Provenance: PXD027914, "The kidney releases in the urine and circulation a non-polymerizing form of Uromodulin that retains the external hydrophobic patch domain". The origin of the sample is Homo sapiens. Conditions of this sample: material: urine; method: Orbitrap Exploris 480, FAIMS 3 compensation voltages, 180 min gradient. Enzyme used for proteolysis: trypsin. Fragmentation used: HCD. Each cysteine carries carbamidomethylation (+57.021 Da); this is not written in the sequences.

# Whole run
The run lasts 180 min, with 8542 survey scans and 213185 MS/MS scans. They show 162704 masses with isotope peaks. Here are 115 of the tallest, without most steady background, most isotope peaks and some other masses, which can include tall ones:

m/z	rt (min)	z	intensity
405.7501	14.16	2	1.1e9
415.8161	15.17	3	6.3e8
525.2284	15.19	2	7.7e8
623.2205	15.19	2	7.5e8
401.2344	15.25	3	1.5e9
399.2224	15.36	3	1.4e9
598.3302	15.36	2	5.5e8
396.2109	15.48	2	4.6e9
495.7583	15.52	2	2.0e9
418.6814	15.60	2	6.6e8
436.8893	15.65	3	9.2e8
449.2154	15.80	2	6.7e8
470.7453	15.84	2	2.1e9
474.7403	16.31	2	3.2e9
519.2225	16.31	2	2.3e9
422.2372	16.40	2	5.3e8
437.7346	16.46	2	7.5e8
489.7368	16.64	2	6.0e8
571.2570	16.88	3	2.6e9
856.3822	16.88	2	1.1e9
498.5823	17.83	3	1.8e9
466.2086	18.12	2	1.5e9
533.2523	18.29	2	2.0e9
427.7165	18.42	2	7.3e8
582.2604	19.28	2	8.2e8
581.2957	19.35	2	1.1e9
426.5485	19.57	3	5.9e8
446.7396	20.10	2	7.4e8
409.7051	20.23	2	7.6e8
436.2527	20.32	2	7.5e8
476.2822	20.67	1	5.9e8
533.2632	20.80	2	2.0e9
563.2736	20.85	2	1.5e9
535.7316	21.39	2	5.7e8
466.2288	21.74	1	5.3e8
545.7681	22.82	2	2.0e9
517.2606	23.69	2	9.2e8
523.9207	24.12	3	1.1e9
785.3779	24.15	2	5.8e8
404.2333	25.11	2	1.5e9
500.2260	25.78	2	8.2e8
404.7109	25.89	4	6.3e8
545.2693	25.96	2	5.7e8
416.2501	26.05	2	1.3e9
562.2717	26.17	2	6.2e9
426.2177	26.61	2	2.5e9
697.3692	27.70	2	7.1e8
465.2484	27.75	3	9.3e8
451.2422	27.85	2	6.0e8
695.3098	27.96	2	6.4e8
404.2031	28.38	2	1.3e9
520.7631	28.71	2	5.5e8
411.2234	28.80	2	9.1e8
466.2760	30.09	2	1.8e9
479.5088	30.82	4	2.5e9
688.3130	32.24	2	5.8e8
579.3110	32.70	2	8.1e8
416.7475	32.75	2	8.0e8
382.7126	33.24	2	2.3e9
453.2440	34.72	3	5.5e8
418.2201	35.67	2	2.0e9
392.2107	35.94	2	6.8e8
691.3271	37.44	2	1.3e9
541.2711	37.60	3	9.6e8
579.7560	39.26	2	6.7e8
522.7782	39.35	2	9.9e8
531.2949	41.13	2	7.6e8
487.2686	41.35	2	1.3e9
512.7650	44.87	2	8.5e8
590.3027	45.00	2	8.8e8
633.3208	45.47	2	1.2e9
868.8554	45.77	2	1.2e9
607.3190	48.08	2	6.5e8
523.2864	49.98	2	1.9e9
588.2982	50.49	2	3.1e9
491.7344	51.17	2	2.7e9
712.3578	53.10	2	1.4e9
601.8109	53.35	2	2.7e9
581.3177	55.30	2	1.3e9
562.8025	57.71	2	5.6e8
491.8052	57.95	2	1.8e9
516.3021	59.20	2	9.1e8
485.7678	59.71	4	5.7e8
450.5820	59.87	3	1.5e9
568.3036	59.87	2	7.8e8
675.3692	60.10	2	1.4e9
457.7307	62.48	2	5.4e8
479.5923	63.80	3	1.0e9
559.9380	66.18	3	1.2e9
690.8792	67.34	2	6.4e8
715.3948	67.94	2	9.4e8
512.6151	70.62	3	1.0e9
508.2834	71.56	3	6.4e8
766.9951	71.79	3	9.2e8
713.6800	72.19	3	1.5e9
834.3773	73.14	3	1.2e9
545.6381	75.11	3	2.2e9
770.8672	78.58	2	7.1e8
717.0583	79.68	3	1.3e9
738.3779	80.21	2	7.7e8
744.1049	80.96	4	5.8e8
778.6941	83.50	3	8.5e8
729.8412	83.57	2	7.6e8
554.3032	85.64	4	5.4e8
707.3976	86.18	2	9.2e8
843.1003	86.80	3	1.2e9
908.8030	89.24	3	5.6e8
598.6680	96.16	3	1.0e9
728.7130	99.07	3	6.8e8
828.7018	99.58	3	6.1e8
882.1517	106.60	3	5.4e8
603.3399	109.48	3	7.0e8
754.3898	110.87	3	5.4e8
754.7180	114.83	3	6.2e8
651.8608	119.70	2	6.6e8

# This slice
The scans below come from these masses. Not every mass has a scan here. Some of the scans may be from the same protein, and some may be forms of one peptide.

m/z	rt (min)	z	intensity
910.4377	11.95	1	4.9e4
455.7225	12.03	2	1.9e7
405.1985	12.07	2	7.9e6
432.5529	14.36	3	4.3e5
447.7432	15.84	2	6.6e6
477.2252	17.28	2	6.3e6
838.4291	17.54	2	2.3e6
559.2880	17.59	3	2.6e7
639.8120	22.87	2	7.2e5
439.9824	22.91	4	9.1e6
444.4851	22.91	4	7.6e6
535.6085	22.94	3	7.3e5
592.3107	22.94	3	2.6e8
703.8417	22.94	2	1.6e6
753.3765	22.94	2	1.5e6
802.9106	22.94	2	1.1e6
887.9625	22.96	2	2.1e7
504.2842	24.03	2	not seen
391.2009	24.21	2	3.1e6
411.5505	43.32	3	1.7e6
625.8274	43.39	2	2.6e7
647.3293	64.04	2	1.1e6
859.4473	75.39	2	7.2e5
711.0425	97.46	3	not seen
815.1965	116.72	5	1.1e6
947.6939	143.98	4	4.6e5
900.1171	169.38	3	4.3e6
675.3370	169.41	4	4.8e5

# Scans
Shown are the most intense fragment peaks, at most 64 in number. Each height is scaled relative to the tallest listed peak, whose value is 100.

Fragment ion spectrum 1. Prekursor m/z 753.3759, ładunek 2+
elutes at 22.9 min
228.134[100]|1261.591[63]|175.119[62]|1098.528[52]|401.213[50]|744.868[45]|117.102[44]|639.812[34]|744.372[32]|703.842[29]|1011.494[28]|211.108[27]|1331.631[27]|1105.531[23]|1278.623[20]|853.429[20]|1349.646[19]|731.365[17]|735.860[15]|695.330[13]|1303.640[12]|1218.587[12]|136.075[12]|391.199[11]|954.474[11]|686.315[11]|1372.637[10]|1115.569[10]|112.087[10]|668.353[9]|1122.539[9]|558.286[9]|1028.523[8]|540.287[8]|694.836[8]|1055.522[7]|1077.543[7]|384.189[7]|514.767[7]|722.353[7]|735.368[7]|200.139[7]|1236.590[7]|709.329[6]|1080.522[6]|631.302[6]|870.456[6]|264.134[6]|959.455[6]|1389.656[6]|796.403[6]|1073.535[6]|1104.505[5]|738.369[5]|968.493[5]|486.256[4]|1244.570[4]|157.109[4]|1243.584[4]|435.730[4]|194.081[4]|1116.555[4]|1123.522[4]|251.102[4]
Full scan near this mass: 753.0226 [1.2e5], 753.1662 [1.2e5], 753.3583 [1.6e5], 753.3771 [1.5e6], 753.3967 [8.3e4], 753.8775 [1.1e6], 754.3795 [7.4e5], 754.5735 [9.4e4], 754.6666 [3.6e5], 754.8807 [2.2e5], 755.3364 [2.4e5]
Sequence: VQYSGTGQQRPER (99%)
From: Collagen alpha-1(VI) chain (COL6A1, P12109)
Annotation:
- immonium R-NH3, 112.087
- immonium Y, 136.075
- y1-H2O, 157.109
- y1, 175.119
- a2, 200.139
- b2-NH3, 211.108
- b2, 228.134
- int YS, 251.102
- y3-NH3, 384.189
- b3, 391.199
- y3, 401.213
- y7^2, 435.730
- y8^2, 486.256
- y9^2, 514.767
- y4-NH3, 540.287
- y10^2, 558.286
- y11-NH3^2, 631.302
- y11^2, 639.812
- y5-NH3, 668.353
- y12-H2O^2, 694.836
- y12-NH3^2, 695.330
- y12^2, 703.842
- prec-H2O^2, 744.372
- prec-NH3^2, 744.868
- y6-NH3, 796.403
- y7-NH3, 853.429
- y7, 870.456
- y8-NH3, 954.474
- y9-NH3, 1011.494
- y9, 1028.523
- a10, 1077.543
- y10-NH3, 1098.528
- b10, 1105.531
- y10, 1115.569
- y11-NH3, 1261.591
- y11, 1278.623
- a12, 1303.640
- b12, 1331.631
- y12-NH3, 1389.656

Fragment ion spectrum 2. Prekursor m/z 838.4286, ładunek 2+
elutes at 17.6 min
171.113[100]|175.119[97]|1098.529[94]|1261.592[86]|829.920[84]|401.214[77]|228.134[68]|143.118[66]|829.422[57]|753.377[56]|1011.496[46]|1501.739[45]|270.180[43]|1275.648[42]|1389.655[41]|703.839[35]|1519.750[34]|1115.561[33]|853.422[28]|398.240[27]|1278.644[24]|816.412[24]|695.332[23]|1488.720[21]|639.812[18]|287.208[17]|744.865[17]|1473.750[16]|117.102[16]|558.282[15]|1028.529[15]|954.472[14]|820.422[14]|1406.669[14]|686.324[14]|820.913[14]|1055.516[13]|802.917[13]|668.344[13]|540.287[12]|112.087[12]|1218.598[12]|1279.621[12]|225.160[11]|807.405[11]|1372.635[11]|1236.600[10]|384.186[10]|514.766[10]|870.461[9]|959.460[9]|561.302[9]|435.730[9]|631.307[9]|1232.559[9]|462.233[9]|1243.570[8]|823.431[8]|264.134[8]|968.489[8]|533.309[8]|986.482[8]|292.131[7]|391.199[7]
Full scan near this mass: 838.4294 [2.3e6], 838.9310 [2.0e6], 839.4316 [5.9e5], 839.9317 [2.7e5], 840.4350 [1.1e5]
Compared with scan 1, the neutral mass is about 170.11 Da heavier. Shared peaks include that scan's y7, y7^2, y9, y9^2, y10, y10^2, y11^2 and y12^2. Shifted by that mass: scan 1's b2 to 398.240 (b4 here), b3 to 561.302 (b5 here), b10 to 1275.648 (b12 here), b12 to 1501.739 (b14 here).
Sequence: AVVQYSGTGQQRPER (99%)
From: Collagen alpha-1(VI) chain (COL6A1, P12109)
Annotation:
- immonium R-NH3, 112.087
- a2, 143.118
- b2, 171.113
- y1, 175.119
- int VQ, 228.134
- int QY-CO, 264.134
- b3, 270.180
- int QY, 292.131
- y3-NH3, 384.186
- int VQY, 391.199
- b4, 398.240
- y3, 401.214
- y7^2, 435.730
- y9^2, 514.766
- a5, 533.309
- y4-NH3, 540.287
- y10^2, 558.282
- b5, 561.302
- b6-NH3, 631.307
- y11^2, 639.812
- y5-NH3, 668.344
- y12-NH3^2, 695.332
- y12^2, 703.839
- y13-NH3^2, 744.865
- y13^2, 753.377
- y14^2, 802.917
- prec-H2O^2, 829.422
- prec-NH3^2, 829.920
- y7-NH3, 853.422
- y7, 870.461
- y8-NH3, 954.472
- y9-NH3, 1011.496
- y9, 1028.529
- y10-NH3, 1098.529
- y10, 1115.561
- y11-NH3, 1261.592
- b12, 1275.648
- y12-NH3, 1389.655
- y12, 1406.669
- a14, 1473.750
- y13-NH3, 1488.720
- b14, 1501.739

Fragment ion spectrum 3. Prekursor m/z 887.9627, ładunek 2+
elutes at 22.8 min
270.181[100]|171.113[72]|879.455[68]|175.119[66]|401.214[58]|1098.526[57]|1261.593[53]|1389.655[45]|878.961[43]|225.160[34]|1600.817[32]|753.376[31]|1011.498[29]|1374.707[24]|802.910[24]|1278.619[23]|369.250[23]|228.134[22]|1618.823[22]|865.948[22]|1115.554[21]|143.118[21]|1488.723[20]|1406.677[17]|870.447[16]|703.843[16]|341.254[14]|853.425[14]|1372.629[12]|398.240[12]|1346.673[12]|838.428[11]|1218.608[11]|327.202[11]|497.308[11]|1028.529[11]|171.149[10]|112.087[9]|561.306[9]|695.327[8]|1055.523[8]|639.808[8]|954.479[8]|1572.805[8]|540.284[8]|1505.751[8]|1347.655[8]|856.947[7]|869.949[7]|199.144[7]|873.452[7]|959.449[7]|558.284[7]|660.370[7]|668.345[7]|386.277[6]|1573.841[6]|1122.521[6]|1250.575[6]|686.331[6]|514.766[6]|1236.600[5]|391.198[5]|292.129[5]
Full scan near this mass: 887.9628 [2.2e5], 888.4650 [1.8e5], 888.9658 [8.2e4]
Against scan 2, this peptide measures about 99.07 Da heavier. Recurring here: scan 2's y9^2, y10, y10^2, y11^2, y12, y12^2, y13^2 and y14^2. Moved by the same mass: scan 2's b2 to 270.181 (b3 here), b3 to 369.250 (b4 here), b4 to 497.308 (b5 here), b5 to 660.370 (b6 here), b12 to 1374.707 (b13 here).
Sequence: VAVVQYSGTGQQRPER (99%)
From: Collagen alpha-1(VI) chain (COL6A1, P12109)
Annotation:
- immonium R-NH3, 112.087
- a2, 143.118
- b2, 171.113
- int VV-CO, 171.149
- y1, 175.119
- int VV, 199.144
- int VQ, 228.134
- b3, 270.181
- int QY, 292.129
- int VVQ, 327.202
- a4, 341.254
- b4, 369.250
- int VQY, 391.198
- int AVVQ, 398.240
- y3, 401.214
- b5, 497.308
- y9^2, 514.766
- y4-NH3, 540.284
- y10^2, 558.284
- y11^2, 639.808
- b6, 660.370
- y5-NH3, 668.345
- y12-NH3^2, 695.327
- y12^2, 703.843
- y13^2, 753.376
- y14^2, 802.910
- y15^2, 838.428
- y7-NH3, 853.425
- y7, 870.447
- prec-H2O^2, 878.961
- prec-NH3^2, 879.455
- y8-NH3, 954.479
- y9-NH3, 1011.498
- y9, 1028.529
- y10-NH3, 1098.526
- y10, 1115.554
- b12, 1218.608
- y11-NH3, 1261.593
- y11, 1278.619
- b13, 1374.707
- y12-NH3, 1389.655
- y12, 1406.677
- y13-NH3, 1488.723
- y13, 1505.751
- a15, 1572.805
- b15, 1600.817

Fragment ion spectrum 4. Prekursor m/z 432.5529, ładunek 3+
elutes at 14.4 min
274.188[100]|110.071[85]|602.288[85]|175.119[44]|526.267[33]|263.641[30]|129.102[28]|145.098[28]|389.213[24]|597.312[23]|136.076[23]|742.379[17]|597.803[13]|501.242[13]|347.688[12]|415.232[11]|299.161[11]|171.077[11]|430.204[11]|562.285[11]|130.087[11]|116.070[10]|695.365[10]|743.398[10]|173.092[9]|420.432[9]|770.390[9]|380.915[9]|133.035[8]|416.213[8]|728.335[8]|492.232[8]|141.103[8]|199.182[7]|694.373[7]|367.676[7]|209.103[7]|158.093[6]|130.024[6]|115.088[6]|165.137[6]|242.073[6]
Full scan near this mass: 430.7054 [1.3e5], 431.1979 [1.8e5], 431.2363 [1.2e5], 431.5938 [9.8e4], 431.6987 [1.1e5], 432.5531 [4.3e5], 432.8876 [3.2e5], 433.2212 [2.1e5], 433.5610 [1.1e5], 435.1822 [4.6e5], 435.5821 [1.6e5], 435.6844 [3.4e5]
Sequence: TAGRTDPAHDVR (99%)
From: Collagen alpha-1(VI) chain (COL6A1, P12109)
Annotation:
- immonium H, 110.071
- a2, 145.098
- y1-NH3, 158.093
- b2, 173.092
- y1, 175.119
- int AH, 209.103
- y4^2, 263.641
- y2, 274.188
- y5^2, 299.161
- y6^2, 347.688
- y3, 389.213
- int GRTD, 430.204
- y4, 526.267
- y10^2, 562.285
- y5, 597.312
- y11^2, 597.803
- b6, 602.288
- y6, 694.373
- b8, 770.390

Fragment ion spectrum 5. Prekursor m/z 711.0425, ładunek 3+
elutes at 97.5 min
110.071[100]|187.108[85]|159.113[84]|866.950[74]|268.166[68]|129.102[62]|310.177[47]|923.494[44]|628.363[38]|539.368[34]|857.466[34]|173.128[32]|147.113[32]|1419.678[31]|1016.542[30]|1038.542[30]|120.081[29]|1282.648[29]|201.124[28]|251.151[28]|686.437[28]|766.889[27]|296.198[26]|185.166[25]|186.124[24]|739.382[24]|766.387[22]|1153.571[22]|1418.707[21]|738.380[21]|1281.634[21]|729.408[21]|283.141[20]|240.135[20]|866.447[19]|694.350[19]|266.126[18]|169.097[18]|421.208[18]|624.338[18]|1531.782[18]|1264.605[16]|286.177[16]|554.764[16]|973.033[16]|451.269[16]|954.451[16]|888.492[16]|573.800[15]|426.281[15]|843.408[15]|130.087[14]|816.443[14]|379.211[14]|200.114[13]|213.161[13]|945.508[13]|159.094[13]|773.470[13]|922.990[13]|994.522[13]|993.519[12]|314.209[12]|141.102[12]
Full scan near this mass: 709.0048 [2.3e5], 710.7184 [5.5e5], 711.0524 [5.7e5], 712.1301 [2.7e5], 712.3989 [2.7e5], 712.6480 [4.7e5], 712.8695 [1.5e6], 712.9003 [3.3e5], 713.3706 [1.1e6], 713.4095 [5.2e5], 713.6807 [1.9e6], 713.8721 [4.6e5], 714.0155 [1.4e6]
Sequence: (carb)-RLLLFSDGNSQGATPAAIEK (80%)
From: Collagen alpha-1(VI) chain (COL6A1, P12109), if the peptide is right
Annotation:
- immonium F, 120.081
- y1-H2O, 129.102
- y1-NH3, 130.087
- y1, 147.113
- b1, 200.114
- b3, 426.281
- b4, 539.368
- b10^2, 573.800
- y6, 628.363
- b5, 686.437
- y7, 729.408
- b6, 773.470
- y9, 857.466
- b7, 888.492
- b8, 945.508

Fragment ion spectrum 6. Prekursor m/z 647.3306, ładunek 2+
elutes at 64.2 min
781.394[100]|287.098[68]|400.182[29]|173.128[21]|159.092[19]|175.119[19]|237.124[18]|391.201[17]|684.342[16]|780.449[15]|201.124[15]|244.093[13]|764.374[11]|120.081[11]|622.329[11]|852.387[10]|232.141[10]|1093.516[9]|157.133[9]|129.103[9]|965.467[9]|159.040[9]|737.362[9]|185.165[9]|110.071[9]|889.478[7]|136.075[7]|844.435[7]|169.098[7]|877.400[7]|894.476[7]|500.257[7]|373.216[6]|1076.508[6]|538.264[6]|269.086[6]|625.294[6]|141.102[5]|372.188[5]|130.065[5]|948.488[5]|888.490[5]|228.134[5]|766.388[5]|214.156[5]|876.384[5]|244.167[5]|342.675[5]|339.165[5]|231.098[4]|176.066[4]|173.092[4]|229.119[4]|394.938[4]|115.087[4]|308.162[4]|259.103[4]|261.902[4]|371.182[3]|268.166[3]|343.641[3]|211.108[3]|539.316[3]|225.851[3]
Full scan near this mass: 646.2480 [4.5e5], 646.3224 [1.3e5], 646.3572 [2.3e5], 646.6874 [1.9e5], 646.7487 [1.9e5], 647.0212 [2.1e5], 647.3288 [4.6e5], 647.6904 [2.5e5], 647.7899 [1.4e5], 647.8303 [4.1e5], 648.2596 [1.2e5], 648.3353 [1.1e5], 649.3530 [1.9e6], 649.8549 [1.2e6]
Sequence: (carb)-DQLLPPSPNNR (90%)
From: Collagen alpha-1(VI) chain (COL6A1, P12109)
Annotation:
- b1, 159.040
- y1, 175.119
- a2, 259.103
- b2-H2O, 269.086
- b2, 287.098
- y6^2, 342.675
- a3, 372.188
- y7^2, 391.201
- b3, 400.182
- y4, 500.257
- y6, 684.342
- y7-NH3, 764.374
- y7, 781.394
- y8, 894.476

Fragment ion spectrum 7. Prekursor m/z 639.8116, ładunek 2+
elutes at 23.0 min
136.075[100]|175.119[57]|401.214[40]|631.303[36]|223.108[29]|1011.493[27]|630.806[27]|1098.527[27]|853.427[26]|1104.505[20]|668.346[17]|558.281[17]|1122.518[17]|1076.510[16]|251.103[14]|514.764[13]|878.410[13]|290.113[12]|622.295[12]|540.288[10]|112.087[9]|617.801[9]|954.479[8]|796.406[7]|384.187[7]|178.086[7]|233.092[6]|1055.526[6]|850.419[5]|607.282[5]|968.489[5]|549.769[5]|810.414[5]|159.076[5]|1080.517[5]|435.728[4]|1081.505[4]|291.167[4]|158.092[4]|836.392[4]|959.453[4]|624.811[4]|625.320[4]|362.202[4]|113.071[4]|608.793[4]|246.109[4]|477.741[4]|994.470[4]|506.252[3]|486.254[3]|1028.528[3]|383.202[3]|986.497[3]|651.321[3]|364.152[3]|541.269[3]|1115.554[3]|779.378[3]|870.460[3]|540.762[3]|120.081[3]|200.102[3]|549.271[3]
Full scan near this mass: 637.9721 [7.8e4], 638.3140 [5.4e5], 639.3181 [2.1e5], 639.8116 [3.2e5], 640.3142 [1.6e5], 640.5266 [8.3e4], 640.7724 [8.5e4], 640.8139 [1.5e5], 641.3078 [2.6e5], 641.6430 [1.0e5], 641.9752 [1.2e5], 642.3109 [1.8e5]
Compared with scan 1, the neutral mass is about 227.13 Da lighter. The peaks in common include that scan's y3, y7, y7^2, y8^2, y9, y9^2, y10 and y10^2. Shifted by that mass: that scan's b10 to 878.410 (b8 here), b12 to 1104.505 (b10 here).
Sequence: YSGTGQQRPER (99%)
From: Collagen alpha-1(VI) chain (COL6A1, P12109)
Annotation:
- immonium R-NH3, 112.087
- immonium Y, 136.075
- y1-NH3, 158.092
- int GT, 159.076
- y1, 175.119
- a2, 223.108
- b2-H2O, 233.092
- int SGT, 246.109
- b2, 251.103
- b3-H2O, 290.113
- y3-H2O, 383.202
- y3-NH3, 384.187
- y3, 401.214
- y7^2, 435.728
- y8-NH3^2, 477.741
- y8^2, 486.254
- y9-NH3^2, 506.252
- y9^2, 514.764
- y4-NH3, 540.288
- y10-H2O^2, 549.271
- y10-NH3^2, 549.769
- y10^2, 558.281
- prec-H2O^2, 630.806
- prec-NH3^2, 631.303
- y5-NH3, 668.346
- y6-NH3, 796.406
- a8, 850.419
- y7-NH3, 853.427
- y7, 870.460
- b8, 878.410
- y8-NH3, 954.479
- y9-NH3, 1011.493
- y9, 1028.528
- a10, 1076.510
- y10-NH3, 1098.527
- b10, 1104.505
- y10, 1115.554

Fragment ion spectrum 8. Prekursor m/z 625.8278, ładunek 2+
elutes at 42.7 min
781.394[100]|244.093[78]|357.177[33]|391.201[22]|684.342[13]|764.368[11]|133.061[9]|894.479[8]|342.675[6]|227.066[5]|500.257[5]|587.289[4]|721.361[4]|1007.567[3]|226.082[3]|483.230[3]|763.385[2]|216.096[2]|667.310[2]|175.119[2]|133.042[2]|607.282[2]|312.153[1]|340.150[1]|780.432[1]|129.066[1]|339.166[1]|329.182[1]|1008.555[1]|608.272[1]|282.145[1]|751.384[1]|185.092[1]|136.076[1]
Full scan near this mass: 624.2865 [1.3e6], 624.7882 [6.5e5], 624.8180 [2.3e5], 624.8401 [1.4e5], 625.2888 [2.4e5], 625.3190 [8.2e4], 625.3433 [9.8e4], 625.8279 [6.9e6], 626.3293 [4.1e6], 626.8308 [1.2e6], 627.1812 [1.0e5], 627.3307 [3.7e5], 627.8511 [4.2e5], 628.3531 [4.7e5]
Relative to scan 6, the neutral mass is about 43.01 Da lighter. Recurring here: that scan's y1, y4, y6, y6^2, y7, y7^2 and y8. Moved by the same mass: that scan's b2 to 244.093, b3 to 357.177.
Sequence: DQLLPPSPNNR (99%)
From: Collagen alpha-1(VI) chain (COL6A1, P12109)
Annotation:
- y1, 175.119
- int PS, 185.092
- a2, 216.096
- b2-H2O, 226.082
- b2-NH3, 227.066
- b2, 244.093
- int PPS, 282.145
- a3, 329.182
- b3-H2O, 339.166
- b3-NH3, 340.150
- y6^2, 342.675
- b3, 357.177
- y7^2, 391.201
- y4-NH3, 483.230
- y4, 500.257
- y5, 587.289
- int PPSPNN, 607.282
- y6-NH3, 667.310
- y6, 684.342
- y7-H2O, 763.385
- y7-NH3, 764.368
- y7, 781.394
- y8, 894.479
- y9, 1007.567

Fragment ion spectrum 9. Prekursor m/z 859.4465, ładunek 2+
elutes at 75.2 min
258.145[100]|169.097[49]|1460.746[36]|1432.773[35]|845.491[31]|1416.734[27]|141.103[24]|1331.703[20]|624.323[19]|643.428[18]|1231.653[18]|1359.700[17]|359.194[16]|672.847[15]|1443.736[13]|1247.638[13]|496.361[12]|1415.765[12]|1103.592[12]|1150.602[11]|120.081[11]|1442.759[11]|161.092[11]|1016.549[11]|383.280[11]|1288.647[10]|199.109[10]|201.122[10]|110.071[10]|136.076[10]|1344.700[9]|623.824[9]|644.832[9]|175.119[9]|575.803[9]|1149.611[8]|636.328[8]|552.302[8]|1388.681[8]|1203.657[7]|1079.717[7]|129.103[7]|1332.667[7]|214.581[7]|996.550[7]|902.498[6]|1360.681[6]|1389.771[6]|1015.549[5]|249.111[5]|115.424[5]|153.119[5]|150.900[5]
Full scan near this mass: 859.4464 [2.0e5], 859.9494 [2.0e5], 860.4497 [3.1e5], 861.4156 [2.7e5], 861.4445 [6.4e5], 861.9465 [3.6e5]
Sequence: RLLLFSDGNSQGATPAA (99%)
From: Collagen alpha-1(VI) chain (COL6A1, P12109)
Annotation:
- immonium F, 120.081
- int PA-CO, 141.103
- y2, 161.092
- int PA, 169.097
- int TP, 199.109
- y3, 258.145
- y4, 359.194
- b3, 383.280
- b4, 496.361
- b10^2, 552.302
- b12-NH3^2, 636.328
- b5, 643.428
- b12^2, 644.832
- b7, 845.491
- b8, 902.498
- b9, 1016.549
- b10, 1103.592
- b11, 1231.653
- b12, 1288.647
- a13, 1331.703
- b13, 1359.700
- b14-H2O, 1442.759
- b14-NH3, 1443.736
- b14, 1460.746

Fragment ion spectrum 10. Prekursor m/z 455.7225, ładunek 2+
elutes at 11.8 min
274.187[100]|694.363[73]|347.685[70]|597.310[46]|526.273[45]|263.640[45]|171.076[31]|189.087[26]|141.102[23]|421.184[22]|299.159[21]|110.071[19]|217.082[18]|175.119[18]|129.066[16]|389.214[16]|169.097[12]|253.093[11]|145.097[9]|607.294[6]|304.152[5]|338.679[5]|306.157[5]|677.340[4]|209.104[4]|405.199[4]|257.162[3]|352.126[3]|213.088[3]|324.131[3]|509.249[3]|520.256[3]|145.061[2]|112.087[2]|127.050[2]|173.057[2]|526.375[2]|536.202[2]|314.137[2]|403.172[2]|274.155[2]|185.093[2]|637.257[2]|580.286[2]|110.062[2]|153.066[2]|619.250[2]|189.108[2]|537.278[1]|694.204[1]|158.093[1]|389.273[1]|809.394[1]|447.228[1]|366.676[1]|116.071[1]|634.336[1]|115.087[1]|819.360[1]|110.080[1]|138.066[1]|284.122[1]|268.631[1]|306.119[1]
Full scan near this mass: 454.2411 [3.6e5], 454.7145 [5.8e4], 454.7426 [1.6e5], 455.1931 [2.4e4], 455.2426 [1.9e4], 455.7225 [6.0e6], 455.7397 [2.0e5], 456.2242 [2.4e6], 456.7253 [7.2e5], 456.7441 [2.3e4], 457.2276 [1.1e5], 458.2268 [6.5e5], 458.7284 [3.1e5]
Against scan 4, the neutral mass is about 385.21 Da lighter. Shared peaks include that scan's y2, y3, y4, y4^2, y5, y5^2, y6 and y6^2. Moved by the same mass, divided by the ion's charge: that scan's b6 to 217.082 (b2 here), y11^2 to 405.199 (y7^2 here).
Sequence: TDPAHDVR (99%)
From: Collagen alpha-1(VI) chain (COL6A1, P12109)
Annotation:
- immonium H, 110.071
- immonium R-NH3, 112.087
- int PA-CO, 141.102
- y1-NH3, 158.093
- int PA, 169.097
- y1, 175.119
- int DP-CO, 185.093
- a2, 189.087
- int AH, 209.104
- int DP, 213.088
- b2, 217.082
- int HD, 253.093
- y2-NH3, 257.162
- y4^2, 263.640
- y2, 274.187
- int DPA, 284.122
- y5^2, 299.159
- int PAH, 306.157
- b3, 314.137
- int AHD, 324.131
- y6-H2O^2, 338.679
- y6^2, 347.685
- y3, 389.214
- y7^2, 405.199
- int DPAH, 421.184
- y4-NH3, 509.249
- y4, 526.273
- y5-NH3, 580.286
- y5, 597.310
- b6-H2O, 619.250
- b6, 637.257
- y6-NH3, 677.340
- y6, 694.363
- y7, 809.394

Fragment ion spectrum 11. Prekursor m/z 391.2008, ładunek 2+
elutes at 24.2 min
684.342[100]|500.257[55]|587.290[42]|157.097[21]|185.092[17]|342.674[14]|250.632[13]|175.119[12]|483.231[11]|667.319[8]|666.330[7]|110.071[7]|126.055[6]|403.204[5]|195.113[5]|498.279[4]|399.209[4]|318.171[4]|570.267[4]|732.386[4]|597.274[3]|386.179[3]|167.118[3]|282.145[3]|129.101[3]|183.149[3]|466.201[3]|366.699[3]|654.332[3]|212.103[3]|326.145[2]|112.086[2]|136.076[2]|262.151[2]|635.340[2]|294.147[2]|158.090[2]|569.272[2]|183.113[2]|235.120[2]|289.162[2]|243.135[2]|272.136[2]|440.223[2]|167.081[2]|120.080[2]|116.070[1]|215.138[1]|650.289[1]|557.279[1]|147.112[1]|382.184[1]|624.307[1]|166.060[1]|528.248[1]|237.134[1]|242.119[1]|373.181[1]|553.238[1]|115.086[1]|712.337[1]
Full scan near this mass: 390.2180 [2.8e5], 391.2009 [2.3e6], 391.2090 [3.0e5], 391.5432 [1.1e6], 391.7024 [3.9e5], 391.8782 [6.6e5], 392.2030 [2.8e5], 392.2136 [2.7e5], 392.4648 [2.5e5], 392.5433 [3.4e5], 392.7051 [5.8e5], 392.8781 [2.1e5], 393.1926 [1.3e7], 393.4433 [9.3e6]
Against scan 8, the neutral mass is about 469.25 Da lighter. Shared peaks include scan 8's y1, y4, y5, y6 and y6^2.
Sequence: PPSPNNR (99%)
From: Collagen alpha-1(VI) chain (COL6A1, P12109)
Annotation:
- immonium R-NH3, 112.086
- int PS-CO, 157.097
- y1-NH3, 158.090
- int PS-H2O, 167.081
- a2, 167.118
- y1, 175.119
- int PS, 185.092
- b2, 195.113
- int PN, 212.103
- y4-NH3^2, 242.119
- y4^2, 250.632
- y2-NH3, 272.136
- b3, 282.145
- y2, 289.162
- y5^2, 294.147
- int PNN, 326.145
- y6^2, 342.674
- y3-NH3, 386.179
- y3, 403.204
- y4-NH3, 483.231
- y4, 500.257
- y5-NH3, 570.267
- y5, 587.290
- y6-H2O, 666.330
- y6-NH3, 667.319
- y6, 684.342

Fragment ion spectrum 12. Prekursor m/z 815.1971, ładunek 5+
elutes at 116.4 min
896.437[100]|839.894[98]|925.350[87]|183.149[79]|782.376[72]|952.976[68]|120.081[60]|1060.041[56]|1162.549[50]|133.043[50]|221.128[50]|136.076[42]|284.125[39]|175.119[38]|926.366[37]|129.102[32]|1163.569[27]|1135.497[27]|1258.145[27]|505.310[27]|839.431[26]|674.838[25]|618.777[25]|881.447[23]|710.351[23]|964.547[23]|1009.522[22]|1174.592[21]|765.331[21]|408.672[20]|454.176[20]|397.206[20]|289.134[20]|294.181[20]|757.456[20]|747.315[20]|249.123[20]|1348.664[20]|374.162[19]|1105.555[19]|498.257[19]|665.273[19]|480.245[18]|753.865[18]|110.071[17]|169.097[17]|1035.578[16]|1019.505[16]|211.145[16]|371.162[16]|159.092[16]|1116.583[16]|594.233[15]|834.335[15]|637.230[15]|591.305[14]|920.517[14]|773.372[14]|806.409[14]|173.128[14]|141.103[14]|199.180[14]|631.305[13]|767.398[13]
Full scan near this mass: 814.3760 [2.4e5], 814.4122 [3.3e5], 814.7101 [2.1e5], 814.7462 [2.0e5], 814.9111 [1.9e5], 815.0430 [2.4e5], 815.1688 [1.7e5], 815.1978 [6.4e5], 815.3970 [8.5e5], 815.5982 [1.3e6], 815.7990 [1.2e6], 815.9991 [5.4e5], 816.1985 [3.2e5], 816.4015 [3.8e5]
Sequence: KCPDYTCPITFSSPADITILLDGSASVGSHNFDTTKR (99%)
From: Collagen alpha-1(VI) chain (COL6A1, P12109)
Annotation:
- immonium H, 110.071
- immonium F, 120.081
- immonium C(cam), 133.043
- immonium Y, 136.076
- int PA-CO, 141.103
- int PA, 169.097
- y1, 175.119
- int PI-CO, 183.149
- int PI, 211.145
- int TF-CO, 221.128
- int TF, 249.123
- int PAD, 284.125
- b2, 289.134
- b6-H2O^2, 374.162
- int PADI, 397.206
- b7-H2O^2, 454.176
- int PADIT, 498.257
- y4, 505.310
- b10^2, 618.777
- int PDYTC, 637.230
- y12^2, 674.838
- y13^2, 710.351
- b6-H2O, 747.315
- y14^2, 753.865
- b6, 765.331
- y6, 767.398
- y15-H2O^2, 773.372
- y15^2, 782.376
- y16^2, 839.894
- y7, 881.447
- y17^2, 896.437
- b7, 925.350
- y18^2, 952.976
- y19^2, 1009.522
- y20^2, 1060.041
- y9, 1105.555
- y21^2, 1116.583
- b9, 1135.497
- y10, 1162.549
- y24^2, 1258.145
- y12, 1348.664

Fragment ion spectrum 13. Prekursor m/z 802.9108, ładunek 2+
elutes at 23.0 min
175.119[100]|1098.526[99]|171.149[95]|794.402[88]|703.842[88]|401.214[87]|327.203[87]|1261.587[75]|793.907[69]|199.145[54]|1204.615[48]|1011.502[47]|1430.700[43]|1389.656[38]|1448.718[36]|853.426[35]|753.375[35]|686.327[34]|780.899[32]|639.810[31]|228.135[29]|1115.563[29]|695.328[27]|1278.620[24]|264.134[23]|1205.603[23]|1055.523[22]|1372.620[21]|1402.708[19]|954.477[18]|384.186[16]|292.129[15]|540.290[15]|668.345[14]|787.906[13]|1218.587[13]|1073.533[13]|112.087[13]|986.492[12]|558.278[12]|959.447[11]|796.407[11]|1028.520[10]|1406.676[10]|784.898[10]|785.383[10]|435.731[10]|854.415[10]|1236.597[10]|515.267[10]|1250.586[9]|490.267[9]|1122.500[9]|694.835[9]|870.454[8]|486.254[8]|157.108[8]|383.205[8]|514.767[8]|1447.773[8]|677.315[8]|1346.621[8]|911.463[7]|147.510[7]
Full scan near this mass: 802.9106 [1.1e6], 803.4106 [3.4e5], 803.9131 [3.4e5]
Compared with scan 2, this peptide measures about 71.04 Da lighter. The peaks in common include that scan's y9, y9^2, y10, y10^2, y11^2, y12, y12^2 and y13^2. Shifted by that mass: that scan's b3 to 199.145 (b2 here), b4 to 327.203 (b3 here), b5 to 490.267 (b4 here), b12 to 1204.615 (b11 here), b14 to 1430.700 (b13 here).
Sequence: VVQYSGTGQQRPER (99%)
From: Collagen alpha-1(VI) chain (COL6A1, P12109)
Annotation:
- immonium R-NH3, 112.087
- y1-H2O, 157.108
- a2, 171.149
- y1, 175.119
- b2, 199.145
- int VQ, 228.135
- int QY-CO, 264.134
- int QY, 292.129
- b3, 327.203
- y3-H2O, 383.205
- y3-NH3, 384.186
- y3, 401.214
- y7^2, 435.731
- y8^2, 486.254
- b4, 490.267
- y9^2, 514.767
- y9^2+i, 515.267
- y4-NH3, 540.290
- y10^2, 558.278
- y11^2, 639.810
- y5-NH3, 668.345
- y12-H2O^2, 694.835
- y12-NH3^2, 695.328
- y12^2, 703.842
- y13^2, 753.375
- prec-H2O^2, 793.907
- prec-NH3^2, 794.402
- y6-NH3, 796.407
- y7-NH3, 853.426
- y7, 870.454
- y8-NH3, 954.477
- y9-NH3, 1011.502
- y9, 1028.520
- y10-NH3, 1098.526
- y10, 1115.563
- b11, 1204.615
- y11-NH3, 1261.587
- y11, 1278.620
- y12-NH3, 1389.656
- a13, 1402.708
- y12, 1406.676
- b13, 1430.700

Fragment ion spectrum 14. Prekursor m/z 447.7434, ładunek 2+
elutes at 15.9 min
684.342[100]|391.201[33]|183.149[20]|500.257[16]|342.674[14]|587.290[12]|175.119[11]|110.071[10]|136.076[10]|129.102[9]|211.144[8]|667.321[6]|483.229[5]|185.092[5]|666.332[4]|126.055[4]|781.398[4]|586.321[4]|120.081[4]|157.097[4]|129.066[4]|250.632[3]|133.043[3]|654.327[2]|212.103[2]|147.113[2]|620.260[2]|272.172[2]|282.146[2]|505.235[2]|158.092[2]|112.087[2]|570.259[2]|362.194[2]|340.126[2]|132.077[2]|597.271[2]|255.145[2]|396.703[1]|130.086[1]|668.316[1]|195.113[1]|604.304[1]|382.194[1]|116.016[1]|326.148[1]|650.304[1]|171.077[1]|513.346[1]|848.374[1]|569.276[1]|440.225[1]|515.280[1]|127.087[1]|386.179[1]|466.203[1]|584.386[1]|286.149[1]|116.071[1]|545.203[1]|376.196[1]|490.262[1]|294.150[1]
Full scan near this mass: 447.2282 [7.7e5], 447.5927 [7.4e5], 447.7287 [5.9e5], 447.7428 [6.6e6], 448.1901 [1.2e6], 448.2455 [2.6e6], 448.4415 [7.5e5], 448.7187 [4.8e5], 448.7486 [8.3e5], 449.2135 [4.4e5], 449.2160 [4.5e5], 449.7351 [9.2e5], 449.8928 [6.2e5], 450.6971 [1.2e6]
Against scan 11, this peptide measures about 113.09 Da heavier. Shared peaks include that scan's y1, y4, y4^2, y5, y5^2, y6 and y6^2.
Sequence: LPPSPNNR (99%)
From: Collagen alpha-1(VI) chain (COL6A1, P12109)
Annotation:
- immonium R-NH3, 112.087
- int PS-CO, 157.097
- y1-NH3, 158.092
- y1, 175.119
- a2, 183.149
- int PS, 185.092
- int PP, 195.113
- b2, 211.144
- int PN, 212.103
- y4^2, 250.632
- int PPS, 282.146
- y5^2, 294.150
- int PNN, 326.148
- y6^2, 342.674
- y7-H2O^2, 382.194
- y3-NH3, 386.179
- y7^2, 391.201
- y4-NH3, 483.229
- y4, 500.257
- y5-H2O, 569.276
- y5-NH3, 570.259
- y5, 587.290
- y6-H2O, 666.332
- y6-NH3, 667.321
- y6, 684.342
- y7, 781.398

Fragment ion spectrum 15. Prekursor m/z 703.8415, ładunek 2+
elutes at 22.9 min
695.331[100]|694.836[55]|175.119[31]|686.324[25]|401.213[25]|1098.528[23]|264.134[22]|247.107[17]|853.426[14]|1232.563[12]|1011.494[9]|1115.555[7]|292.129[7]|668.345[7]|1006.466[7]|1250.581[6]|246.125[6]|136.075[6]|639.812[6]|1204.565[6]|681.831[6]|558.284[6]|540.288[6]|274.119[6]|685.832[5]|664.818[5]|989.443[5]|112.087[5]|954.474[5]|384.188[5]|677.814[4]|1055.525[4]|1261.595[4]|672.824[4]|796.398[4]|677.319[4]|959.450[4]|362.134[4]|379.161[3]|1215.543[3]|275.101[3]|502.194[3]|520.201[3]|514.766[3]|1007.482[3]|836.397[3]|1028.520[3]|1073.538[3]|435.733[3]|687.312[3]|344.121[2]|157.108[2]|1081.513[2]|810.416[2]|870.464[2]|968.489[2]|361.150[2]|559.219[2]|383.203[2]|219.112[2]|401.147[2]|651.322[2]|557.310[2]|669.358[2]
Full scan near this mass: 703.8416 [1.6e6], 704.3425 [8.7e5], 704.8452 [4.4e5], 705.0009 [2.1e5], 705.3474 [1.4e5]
Compared with scan 1, the neutral mass is about 99.07 Da lighter. The two peak together, so the shorter may have broken off the longer in the ion source. Recurring here: scan 1's y3, y7, y7^2, y9, y9^2, y10, y10^2 and y11^2. Shifted by that mass: scan 1's b3 to 292.129 (b2 here), b10 to 1006.466 (b9 here), b12 to 1232.563 (b11 here).
Sequence: QYSGTGQQRPER (99%)
From: Collagen alpha-1(VI) chain (COL6A1, P12109)
Annotation:
- immonium R-NH3, 112.087
- immonium Y, 136.075
- y1-H2O, 157.108
- y1, 175.119
- a2, 264.134
- b2-H2O, 274.119
- b2-NH3, 275.101
- b2, 292.129
- b3-H2O, 361.150
- b3-NH3, 362.134
- b3, 379.161
- y3-H2O, 383.203
- y3-NH3, 384.188
- y3, 401.213
- y7^2, 435.733
- y9^2, 514.766
- b5-NH3, 520.201
- y4-NH3, 540.288
- y4, 557.310
- y10^2, 558.284
- y11^2, 639.812
- y5-NH3, 668.345
- prec-H2O^2, 694.836
- prec-NH3^2, 695.331
- y6-NH3, 796.398
- y7-NH3, 853.426
- y7, 870.464
- y8-NH3, 954.474
- b9-NH3, 989.443
- b9, 1006.466
- y9-NH3, 1011.494
- y9, 1028.520
- y10-NH3, 1098.528
- y10, 1115.555
- a11, 1204.565
- b11-NH3, 1215.543
- b11, 1232.563
- y11-NH3, 1261.595

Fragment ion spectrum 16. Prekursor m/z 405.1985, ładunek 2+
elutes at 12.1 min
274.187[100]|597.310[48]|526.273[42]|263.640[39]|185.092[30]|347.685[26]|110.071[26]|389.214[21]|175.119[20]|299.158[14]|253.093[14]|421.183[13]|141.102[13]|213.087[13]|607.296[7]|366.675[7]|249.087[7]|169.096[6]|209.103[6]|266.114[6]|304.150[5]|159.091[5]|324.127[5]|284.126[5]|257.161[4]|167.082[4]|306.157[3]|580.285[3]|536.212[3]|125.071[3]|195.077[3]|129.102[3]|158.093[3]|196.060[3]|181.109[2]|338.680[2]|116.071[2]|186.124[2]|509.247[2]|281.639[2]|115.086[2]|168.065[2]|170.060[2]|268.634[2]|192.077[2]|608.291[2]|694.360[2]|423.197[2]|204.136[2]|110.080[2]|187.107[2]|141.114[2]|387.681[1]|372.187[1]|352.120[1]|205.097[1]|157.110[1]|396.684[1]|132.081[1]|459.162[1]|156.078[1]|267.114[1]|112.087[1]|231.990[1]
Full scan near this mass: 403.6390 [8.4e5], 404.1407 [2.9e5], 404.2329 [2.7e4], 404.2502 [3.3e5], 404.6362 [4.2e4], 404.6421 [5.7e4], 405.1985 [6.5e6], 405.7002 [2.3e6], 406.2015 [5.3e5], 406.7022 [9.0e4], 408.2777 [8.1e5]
Compared with scan 10, the neutral mass is about 101.05 Da lighter. Recurring here: scan 10's y2, y3, y4, y4^2, y5, y5^2, y6 and y6^2. Moved by the same mass: that scan's b3 to 213.087 (b2 here), b6 to 536.212 (b5 here).
Sequence: DPAHDVR (99%)
From: Collagen alpha-1(VI) chain (COL6A1, P12109)
Annotation:
- immonium H, 110.071
- immonium R-NH3, 112.087
- int PA-CO, 141.102
- y1-H2O, 157.110
- y1-NH3, 158.093
- int PA, 169.096
- y1, 175.119
- int AH-CO, 181.109
- a2, 185.092
- b2-H2O, 195.077
- int AH, 209.103
- b2, 213.087
- int HD, 253.093
- y2-NH3, 257.161
- y4^2, 263.640
- b3-H2O, 266.114
- y2, 274.187
- b3, 284.126
- y5^2, 299.158
- int PAH, 306.157
- int AHD, 324.127
- y6-H2O^2, 338.680
- y6^2, 347.685
- y3-NH3, 372.187
- y3, 389.214
- prec-NH3^2, 396.684
- b4, 421.183
- int AHDV, 423.197
- y4-NH3, 509.247
- y4, 526.273
- b5, 536.212
- y5-NH3, 580.285
- y5, 597.310
- y6, 694.360

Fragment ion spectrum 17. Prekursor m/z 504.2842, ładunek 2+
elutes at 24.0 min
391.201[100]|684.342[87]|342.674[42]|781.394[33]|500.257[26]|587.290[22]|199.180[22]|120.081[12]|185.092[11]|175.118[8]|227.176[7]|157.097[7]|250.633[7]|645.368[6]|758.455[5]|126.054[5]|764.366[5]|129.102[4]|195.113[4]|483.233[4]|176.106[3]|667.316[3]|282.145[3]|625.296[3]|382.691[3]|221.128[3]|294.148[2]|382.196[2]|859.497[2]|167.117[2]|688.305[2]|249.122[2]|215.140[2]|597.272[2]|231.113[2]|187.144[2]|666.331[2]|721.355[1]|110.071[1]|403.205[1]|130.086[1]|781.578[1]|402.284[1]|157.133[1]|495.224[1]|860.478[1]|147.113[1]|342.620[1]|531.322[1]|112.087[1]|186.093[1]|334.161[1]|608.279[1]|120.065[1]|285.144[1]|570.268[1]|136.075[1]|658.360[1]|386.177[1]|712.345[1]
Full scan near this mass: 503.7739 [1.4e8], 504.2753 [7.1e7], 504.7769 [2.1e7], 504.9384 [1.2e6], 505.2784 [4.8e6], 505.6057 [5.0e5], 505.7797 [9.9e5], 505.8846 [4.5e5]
Relative to scan 14, this peptide measures about 113.08 Da heavier. Shared peaks include scan 14's y4, y4^2, y5, y5^2, y6, y6^2, y7 and y7^2.
Sequence: LLPPSPNNR (99%)
From: Collagen alpha-1(VI) chain (COL6A1, P12109)
Annotation:
- immonium R-NH3, 112.087
- int PS-CO, 157.097
- int PP-CO, 167.117
- y1, 175.118
- int PS, 185.092
- int PP, 195.113
- a2, 199.180
- b2, 227.176
- y4^2, 250.633
- int PPS, 282.145
- y5-H2O^2, 285.144
- y5^2, 294.148
- y6-NH3^2, 334.161
- y6^2, 342.674
- y7-H2O^2, 382.196
- y7-NH3^2, 382.691
- y3-NH3, 386.177
- y7^2, 391.201
- y3, 403.205
- y4-NH3, 483.233
- y4, 500.257
- y5-NH3, 570.268
- y5, 587.290
- y6-H2O, 666.331
- y6-NH3, 667.316
- y6, 684.342
- y7-NH3, 764.366
- y7, 781.394

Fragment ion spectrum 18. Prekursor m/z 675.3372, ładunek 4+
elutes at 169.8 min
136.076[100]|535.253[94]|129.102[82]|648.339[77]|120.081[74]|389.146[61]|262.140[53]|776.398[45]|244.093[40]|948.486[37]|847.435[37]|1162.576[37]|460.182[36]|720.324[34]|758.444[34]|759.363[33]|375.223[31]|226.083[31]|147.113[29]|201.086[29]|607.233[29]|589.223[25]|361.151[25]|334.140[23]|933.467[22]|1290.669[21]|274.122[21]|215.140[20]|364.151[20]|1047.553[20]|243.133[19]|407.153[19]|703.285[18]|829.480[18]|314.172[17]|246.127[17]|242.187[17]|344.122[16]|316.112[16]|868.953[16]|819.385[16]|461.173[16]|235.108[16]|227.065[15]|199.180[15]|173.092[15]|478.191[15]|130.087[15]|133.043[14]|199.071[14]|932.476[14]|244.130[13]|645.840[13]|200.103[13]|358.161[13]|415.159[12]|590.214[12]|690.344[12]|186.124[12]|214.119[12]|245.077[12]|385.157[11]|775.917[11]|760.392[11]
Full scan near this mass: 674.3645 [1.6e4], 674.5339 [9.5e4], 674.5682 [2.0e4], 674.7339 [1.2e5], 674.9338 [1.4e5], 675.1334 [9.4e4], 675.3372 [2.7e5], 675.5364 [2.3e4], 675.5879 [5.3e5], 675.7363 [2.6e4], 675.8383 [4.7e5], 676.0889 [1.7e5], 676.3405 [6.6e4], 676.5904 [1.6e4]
Sequence: ENYAELLEDAFLKN(deam)VTAQICIDK (99%)
From: Collagen alpha-1(VI) chain (COL6A1, P12109)
Annotation:
- immonium F, 120.081
- y1-H2O, 129.102
- y1-NH3, 130.087
- immonium C(cam), 133.043
- immonium Y, 136.076
- y1, 147.113
- int TA, 173.092
- int AQ, 200.103
- int AE, 201.086
- int EL-CO, 215.140
- b2-H2O, 226.083
- b2-NH3, 227.065
- int YA, 235.108
- int LK, 242.187
- int EL, 243.133
- b2, 244.093
- y2-H2O, 244.130
- int ED, 245.077
- int IC-CO, 246.127
- y2, 262.140
- int IC, 274.122
- int AEL, 314.172
- int EDA, 316.112
- int DAF, 334.140
- int LED, 358.161
- int YAE, 364.151
- y3, 375.223
- b3-H2O, 389.146
- b3, 407.153
- b4-H2O, 460.182
- b4-NH3, 461.173
- b4, 478.191
- y4, 535.253
- b5-H2O, 589.223
- b5-NH3, 590.214
- b5, 607.233
- y11^2, 645.840
- y5, 648.339
- b6-NH3, 703.285
- b6, 720.324
- y6-NH3, 759.363
- y13^2, 775.917
- y6, 776.398
- y7, 847.435
- y15^2, 868.953
- y16^2, 933.467
- y8, 948.486
- y9, 1047.553
- y10, 1162.576
- y11, 1290.669

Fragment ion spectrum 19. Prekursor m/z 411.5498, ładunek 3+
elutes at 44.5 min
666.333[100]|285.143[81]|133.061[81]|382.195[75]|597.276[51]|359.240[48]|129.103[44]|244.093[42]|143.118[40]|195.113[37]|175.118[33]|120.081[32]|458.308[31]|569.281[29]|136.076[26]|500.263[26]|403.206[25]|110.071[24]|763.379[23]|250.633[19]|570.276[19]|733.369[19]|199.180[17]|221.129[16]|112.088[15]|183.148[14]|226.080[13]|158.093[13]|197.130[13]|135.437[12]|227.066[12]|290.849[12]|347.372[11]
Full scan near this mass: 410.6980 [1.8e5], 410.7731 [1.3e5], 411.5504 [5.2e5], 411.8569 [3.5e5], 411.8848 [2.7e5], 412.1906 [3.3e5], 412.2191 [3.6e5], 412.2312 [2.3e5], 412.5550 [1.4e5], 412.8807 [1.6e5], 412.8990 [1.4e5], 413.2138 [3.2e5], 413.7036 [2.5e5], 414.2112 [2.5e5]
Against scan 8, the neutral mass is about 18.01 Da lighter. The peaks in common include scan 8's b2, y1 and y4. Moved by the same mass, divided by the ion's charge: that scan's y5 to 569.281, y6 to 666.333, y7 to 763.379, y7^2 to 382.195.
Sequence: DQLLPPS(-h2o)PNNR (90%)
From: Collagen alpha-1(VI) chain (COL6A1, P12109)
Annotation:
- immonium R-NH3, 112.088
- y1-NH3, 158.093
- y1, 175.118
- int PP, 195.113
- b2-H2O, 226.080
- b2-NH3, 227.066
- b2, 244.093
- y4^2, 250.633
- y5^2, 285.143
- y7^2, 382.195
- y3, 403.206
- y4, 500.263
- y5, 569.281
- y6, 666.333
- y7, 763.379

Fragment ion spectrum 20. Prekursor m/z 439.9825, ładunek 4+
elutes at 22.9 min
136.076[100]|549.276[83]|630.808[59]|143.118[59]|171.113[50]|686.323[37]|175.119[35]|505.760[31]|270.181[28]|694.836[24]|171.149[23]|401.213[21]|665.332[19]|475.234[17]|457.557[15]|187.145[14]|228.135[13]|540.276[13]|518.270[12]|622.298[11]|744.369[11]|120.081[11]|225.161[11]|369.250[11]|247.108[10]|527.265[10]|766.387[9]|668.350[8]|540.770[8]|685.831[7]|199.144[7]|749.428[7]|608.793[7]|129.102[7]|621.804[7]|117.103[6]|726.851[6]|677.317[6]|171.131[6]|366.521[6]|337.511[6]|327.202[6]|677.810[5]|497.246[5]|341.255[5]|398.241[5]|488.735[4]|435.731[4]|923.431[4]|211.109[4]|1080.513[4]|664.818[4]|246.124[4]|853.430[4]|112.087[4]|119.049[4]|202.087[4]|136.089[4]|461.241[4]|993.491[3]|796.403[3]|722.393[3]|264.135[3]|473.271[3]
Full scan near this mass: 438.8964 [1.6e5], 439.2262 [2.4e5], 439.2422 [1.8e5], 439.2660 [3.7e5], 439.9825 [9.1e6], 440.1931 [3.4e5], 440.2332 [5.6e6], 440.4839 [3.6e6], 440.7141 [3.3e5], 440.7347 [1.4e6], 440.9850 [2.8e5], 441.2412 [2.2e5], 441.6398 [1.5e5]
Relative to scan 3, this peptide measures about 18.01 Da lighter. The peaks in common include that scan's b2, b3, b4, y1 and y3. Moved by the same mass, divided by the ion's charge: that scan's y9^2 to 505.760, y10^2 to 549.276, y11^2 to 630.808, y12^2 to 694.836, y13^2 to 744.369.
Sequence: VAVVQYSGT(-h2o)GQQRPER (85%)
From: Collagen alpha-1(VI) chain (COL6A1, P12109)
Annotation:
- immonium R-NH3, 112.087
- immonium Y, 136.076
- a2, 143.118
- b2, 171.113
- int VV-CO, 171.149
- y1, 175.119
- int VV, 199.144
- int VQ, 228.135
- b3, 270.181
- int VVQ, 327.202
- y9^3, 337.511
- a4, 341.255
- y10^3, 366.521
- b4, 369.250
- int AVVQ, 398.241
- y3, 401.213
- y7^2, 435.731
- y9-NH3^2, 497.246
- y9^2, 505.760
- y10-H2O^2, 540.276
- y10-NH3^2, 540.770
- y10^2, 549.276
- y11-H2O^2, 621.804
- y11-NH3^2, 622.298
- y11^2, 630.808
- y5-NH3, 668.350
- y12-H2O^2, 685.831
- y12-NH3^2, 686.323
- y12^2, 694.836
- y13^2, 744.369
- y6-NH3, 796.403
- y7-NH3, 853.430
- y9-NH3, 993.491
- y10-NH3, 1080.513

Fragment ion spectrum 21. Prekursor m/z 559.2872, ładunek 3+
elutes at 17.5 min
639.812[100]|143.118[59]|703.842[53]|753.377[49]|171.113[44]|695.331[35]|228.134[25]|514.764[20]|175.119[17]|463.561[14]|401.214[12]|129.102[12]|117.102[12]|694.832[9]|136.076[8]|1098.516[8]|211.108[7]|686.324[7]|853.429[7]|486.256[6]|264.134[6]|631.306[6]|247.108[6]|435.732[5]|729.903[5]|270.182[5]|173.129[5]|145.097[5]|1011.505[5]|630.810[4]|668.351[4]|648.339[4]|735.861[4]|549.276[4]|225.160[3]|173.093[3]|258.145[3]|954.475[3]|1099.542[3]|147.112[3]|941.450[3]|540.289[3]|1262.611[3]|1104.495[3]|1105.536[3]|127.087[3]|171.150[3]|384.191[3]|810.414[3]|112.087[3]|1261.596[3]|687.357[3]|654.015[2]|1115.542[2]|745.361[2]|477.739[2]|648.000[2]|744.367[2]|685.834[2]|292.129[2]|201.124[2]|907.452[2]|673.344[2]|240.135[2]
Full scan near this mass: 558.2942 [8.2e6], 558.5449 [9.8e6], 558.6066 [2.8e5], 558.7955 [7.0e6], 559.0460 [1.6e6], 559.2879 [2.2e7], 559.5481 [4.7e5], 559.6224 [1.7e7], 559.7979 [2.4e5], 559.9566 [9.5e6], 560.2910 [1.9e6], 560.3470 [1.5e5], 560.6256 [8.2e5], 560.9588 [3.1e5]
The same neutral mass as scan 2, in a different charge state and at about the same time. Shared peaks include scan 2's y1, y3, y7^2, y9^2, y10, y11^2, y12^2 and y13^2.
Sequence: AVVQYSGTGQQRPER (99%)
From: Collagen alpha-1(VI) chain (COL6A1, P12109)
Annotation:
- immonium R-NH3, 112.087
- immonium Y, 136.076
- a2, 143.118
- b2, 171.113
- y1, 175.119
- int VQ, 228.134
- int QY-CO, 264.134
- b3, 270.182
- int QY, 292.129
- y3-NH3, 384.191
- y3, 401.214
- y7^2, 435.732
- y8-NH3^2, 477.739
- y8^2, 486.256
- y9^2, 514.764
- y4-NH3, 540.289
- y10-H2O^2, 549.276
- y11-H2O^2, 630.810
- b6-NH3, 631.306
- y11^2, 639.812
- b6, 648.339
- y5-NH3, 668.351
- y12-H2O^2, 694.832
- y12-NH3^2, 695.331
- y12^2, 703.842
- y13-H2O^2, 744.367
- y13^2, 753.377
- y7-NH3, 853.429
- y8-NH3, 954.475
- y9-NH3, 1011.505
- y10-NH3, 1098.516
- y10, 1115.542
- y11-NH3, 1261.596

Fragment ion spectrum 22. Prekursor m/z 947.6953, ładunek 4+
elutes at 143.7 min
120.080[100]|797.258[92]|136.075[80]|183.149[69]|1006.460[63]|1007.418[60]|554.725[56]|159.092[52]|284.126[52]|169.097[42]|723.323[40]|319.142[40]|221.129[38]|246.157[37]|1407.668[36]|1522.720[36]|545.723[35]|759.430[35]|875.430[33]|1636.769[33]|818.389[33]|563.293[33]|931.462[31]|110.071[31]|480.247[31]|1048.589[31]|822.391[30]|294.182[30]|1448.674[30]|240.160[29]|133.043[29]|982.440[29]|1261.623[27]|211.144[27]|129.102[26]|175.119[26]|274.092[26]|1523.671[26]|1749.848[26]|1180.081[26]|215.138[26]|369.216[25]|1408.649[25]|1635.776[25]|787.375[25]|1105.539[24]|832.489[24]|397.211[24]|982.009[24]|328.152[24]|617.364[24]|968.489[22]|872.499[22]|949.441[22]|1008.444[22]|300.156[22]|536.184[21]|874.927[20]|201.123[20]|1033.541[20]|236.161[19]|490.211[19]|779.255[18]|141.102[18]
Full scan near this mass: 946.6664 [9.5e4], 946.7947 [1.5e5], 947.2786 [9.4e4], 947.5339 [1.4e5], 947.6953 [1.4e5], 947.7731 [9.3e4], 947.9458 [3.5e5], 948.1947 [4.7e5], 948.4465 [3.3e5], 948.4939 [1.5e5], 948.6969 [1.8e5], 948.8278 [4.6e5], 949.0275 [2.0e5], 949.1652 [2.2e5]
Sequence: CPDYTCPITFSSPADITILLDGSASVGSHNFDTTK (90%)
From: Collagen alpha-1(VI) chain (COL6A1, P12109)
Annotation:
- immonium H, 110.071
- immonium F, 120.080
- y1-H2O, 129.102
- a1, 133.043
- immonium Y, 136.075
- int PAD, 284.126
- int ADI, 300.156
- int PADI, 397.211
- b4, 536.184
- b6-H2O, 779.255
- b6, 797.258
- y16^2, 818.389
- y17^2, 874.927
- y17^2+i, 875.430
- y18^2, 931.462
- y8, 949.441
- y19^2, 982.009
- y9, 1006.460
- y10, 1105.539
- y23^2, 1180.081
- y14, 1407.668
- y16, 1635.776
- y16+i, 1636.769

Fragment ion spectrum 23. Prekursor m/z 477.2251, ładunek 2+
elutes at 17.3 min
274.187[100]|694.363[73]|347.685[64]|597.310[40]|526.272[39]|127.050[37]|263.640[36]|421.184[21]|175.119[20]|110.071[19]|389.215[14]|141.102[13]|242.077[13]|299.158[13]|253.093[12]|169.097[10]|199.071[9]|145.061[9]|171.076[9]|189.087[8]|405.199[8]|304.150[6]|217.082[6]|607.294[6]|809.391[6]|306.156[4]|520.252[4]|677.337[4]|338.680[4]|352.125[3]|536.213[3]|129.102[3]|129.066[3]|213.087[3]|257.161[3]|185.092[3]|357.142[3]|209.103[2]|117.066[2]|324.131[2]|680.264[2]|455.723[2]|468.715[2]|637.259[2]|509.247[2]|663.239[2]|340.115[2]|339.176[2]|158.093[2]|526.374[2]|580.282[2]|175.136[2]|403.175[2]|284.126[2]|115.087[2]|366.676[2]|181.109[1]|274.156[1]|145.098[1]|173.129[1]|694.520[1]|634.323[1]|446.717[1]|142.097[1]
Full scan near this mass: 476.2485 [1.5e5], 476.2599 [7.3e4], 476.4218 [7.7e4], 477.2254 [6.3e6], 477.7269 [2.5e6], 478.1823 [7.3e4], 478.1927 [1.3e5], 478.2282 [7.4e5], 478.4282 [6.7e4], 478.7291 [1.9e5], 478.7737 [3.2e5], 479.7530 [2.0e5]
Relative to scan 10, this peptide measures about 43.01 Da heavier. Recurring here: that scan's y4, y4^2, y5, y5^2, y6, y6^2, y7 and y7^2. Moved by the same mass: scan 10's b3 to 357.142, b6 to 680.264.
Sequence: (carb)-TDPAHDVR (90%)
From: Collagen alpha-1(VI) chain (COL6A1, P12109)
Annotation:
- immonium H, 110.071
- a1, 117.066
- int PA-CO, 141.102
- b1, 145.061
- y1-NH3, 158.093
- int PA, 169.097
- y1, 175.119
- int AH-CO, 181.109
- int DP-CO, 185.092
- int AH, 209.103
- int DP, 213.087
- b2-H2O, 242.077
- int HD, 253.093
- y2-NH3, 257.161
- y4^2, 263.640
- y2, 274.187
- int DPA, 284.126
- y5^2, 299.158
- int PAH, 306.156
- int AHD, 324.131
- y6-H2O^2, 338.680
- y6^2, 347.685
- b3, 357.142
- y3, 389.215
- y7^2, 405.199
- int DPAH, 421.184
- prec-NH3^2, 468.715
- y4-NH3, 509.247
- int PAHDV, 520.252
- y4, 526.272
- y5-NH3, 580.282
- y5, 597.310
- y6-NH3, 677.337
- b6, 680.264
- y6, 694.363
- y7, 809.391

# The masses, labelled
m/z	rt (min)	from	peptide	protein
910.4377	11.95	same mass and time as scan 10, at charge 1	TDPAHDVR	COL6A1
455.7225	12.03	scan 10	TDPAHDVR	COL6A1
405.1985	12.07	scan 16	DPAHDVR	COL6A1
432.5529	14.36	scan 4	TAGRTDPAHDVR	COL6A1
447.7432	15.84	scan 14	LPPSPNNR	COL6A1
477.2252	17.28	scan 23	(carb)-TDPAHDVR	COL6A1
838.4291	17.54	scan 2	AVVQYSGTGQQRPER	COL6A1
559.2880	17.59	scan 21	AVVQYSGTGQQRPER	COL6A1
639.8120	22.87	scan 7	YSGTGQQRPER	COL6A1
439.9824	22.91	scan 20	VAVVQYSGT(-h2o)GQQRPER	COL6A1
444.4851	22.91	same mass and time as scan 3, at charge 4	VAVVQYSGTGQQRPER	COL6A1
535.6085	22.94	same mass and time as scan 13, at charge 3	VVQYSGTGQQRPER	COL6A1
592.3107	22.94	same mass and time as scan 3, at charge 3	VAVVQYSGTGQQRPER	COL6A1
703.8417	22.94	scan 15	QYSGTGQQRPER	COL6A1
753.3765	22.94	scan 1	VQYSGTGQQRPER	COL6A1
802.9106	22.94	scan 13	VVQYSGTGQQRPER	COL6A1
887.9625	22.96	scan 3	VAVVQYSGTGQQRPER	COL6A1
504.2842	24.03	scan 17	LLPPSPNNR	COL6A1
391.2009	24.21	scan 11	PPSPNNR	COL6A1
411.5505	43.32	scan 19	DQLLPPS(-h2o)PNNR	COL6A1
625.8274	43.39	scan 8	DQLLPPSPNNR	COL6A1
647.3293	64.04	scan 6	(carb)-DQLLPPSPNNR	COL6A1
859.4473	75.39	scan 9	RLLLFSDGNSQGATPAA	COL6A1
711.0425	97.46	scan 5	(carb)-RLLLFSDGNSQGATPAAIEK (uncertain)	COL6A1, if the peptide is right
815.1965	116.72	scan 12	KCPDYTCPITFSSPADITILLDGSASVGSHNFDTTKR	COL6A1
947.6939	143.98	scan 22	CPDYTCPITFSSPADITILLDGSASVGSHNFDTTK	COL6A1
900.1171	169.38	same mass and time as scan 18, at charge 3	ENYAELLEDAFLKN(deam)VTAQICIDK	COL6A1
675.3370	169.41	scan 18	ENYAELLEDAFLKN(deam)VTAQICIDK	COL6A1

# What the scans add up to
- Scans 1, 2, 3, 4, 6, 7, 8, 9, 10, 11, 12, 13, 14, 15, 16, 17, 18, 19, 20, 21, 22 and 23: 17 peptides of Collagen alpha-1(VI) chain (COL6A1, P12109). These scans cover residues 712-722, 791-850, 861-888 and 938-954 of its 1028 residues. Scan 5 may belong here too.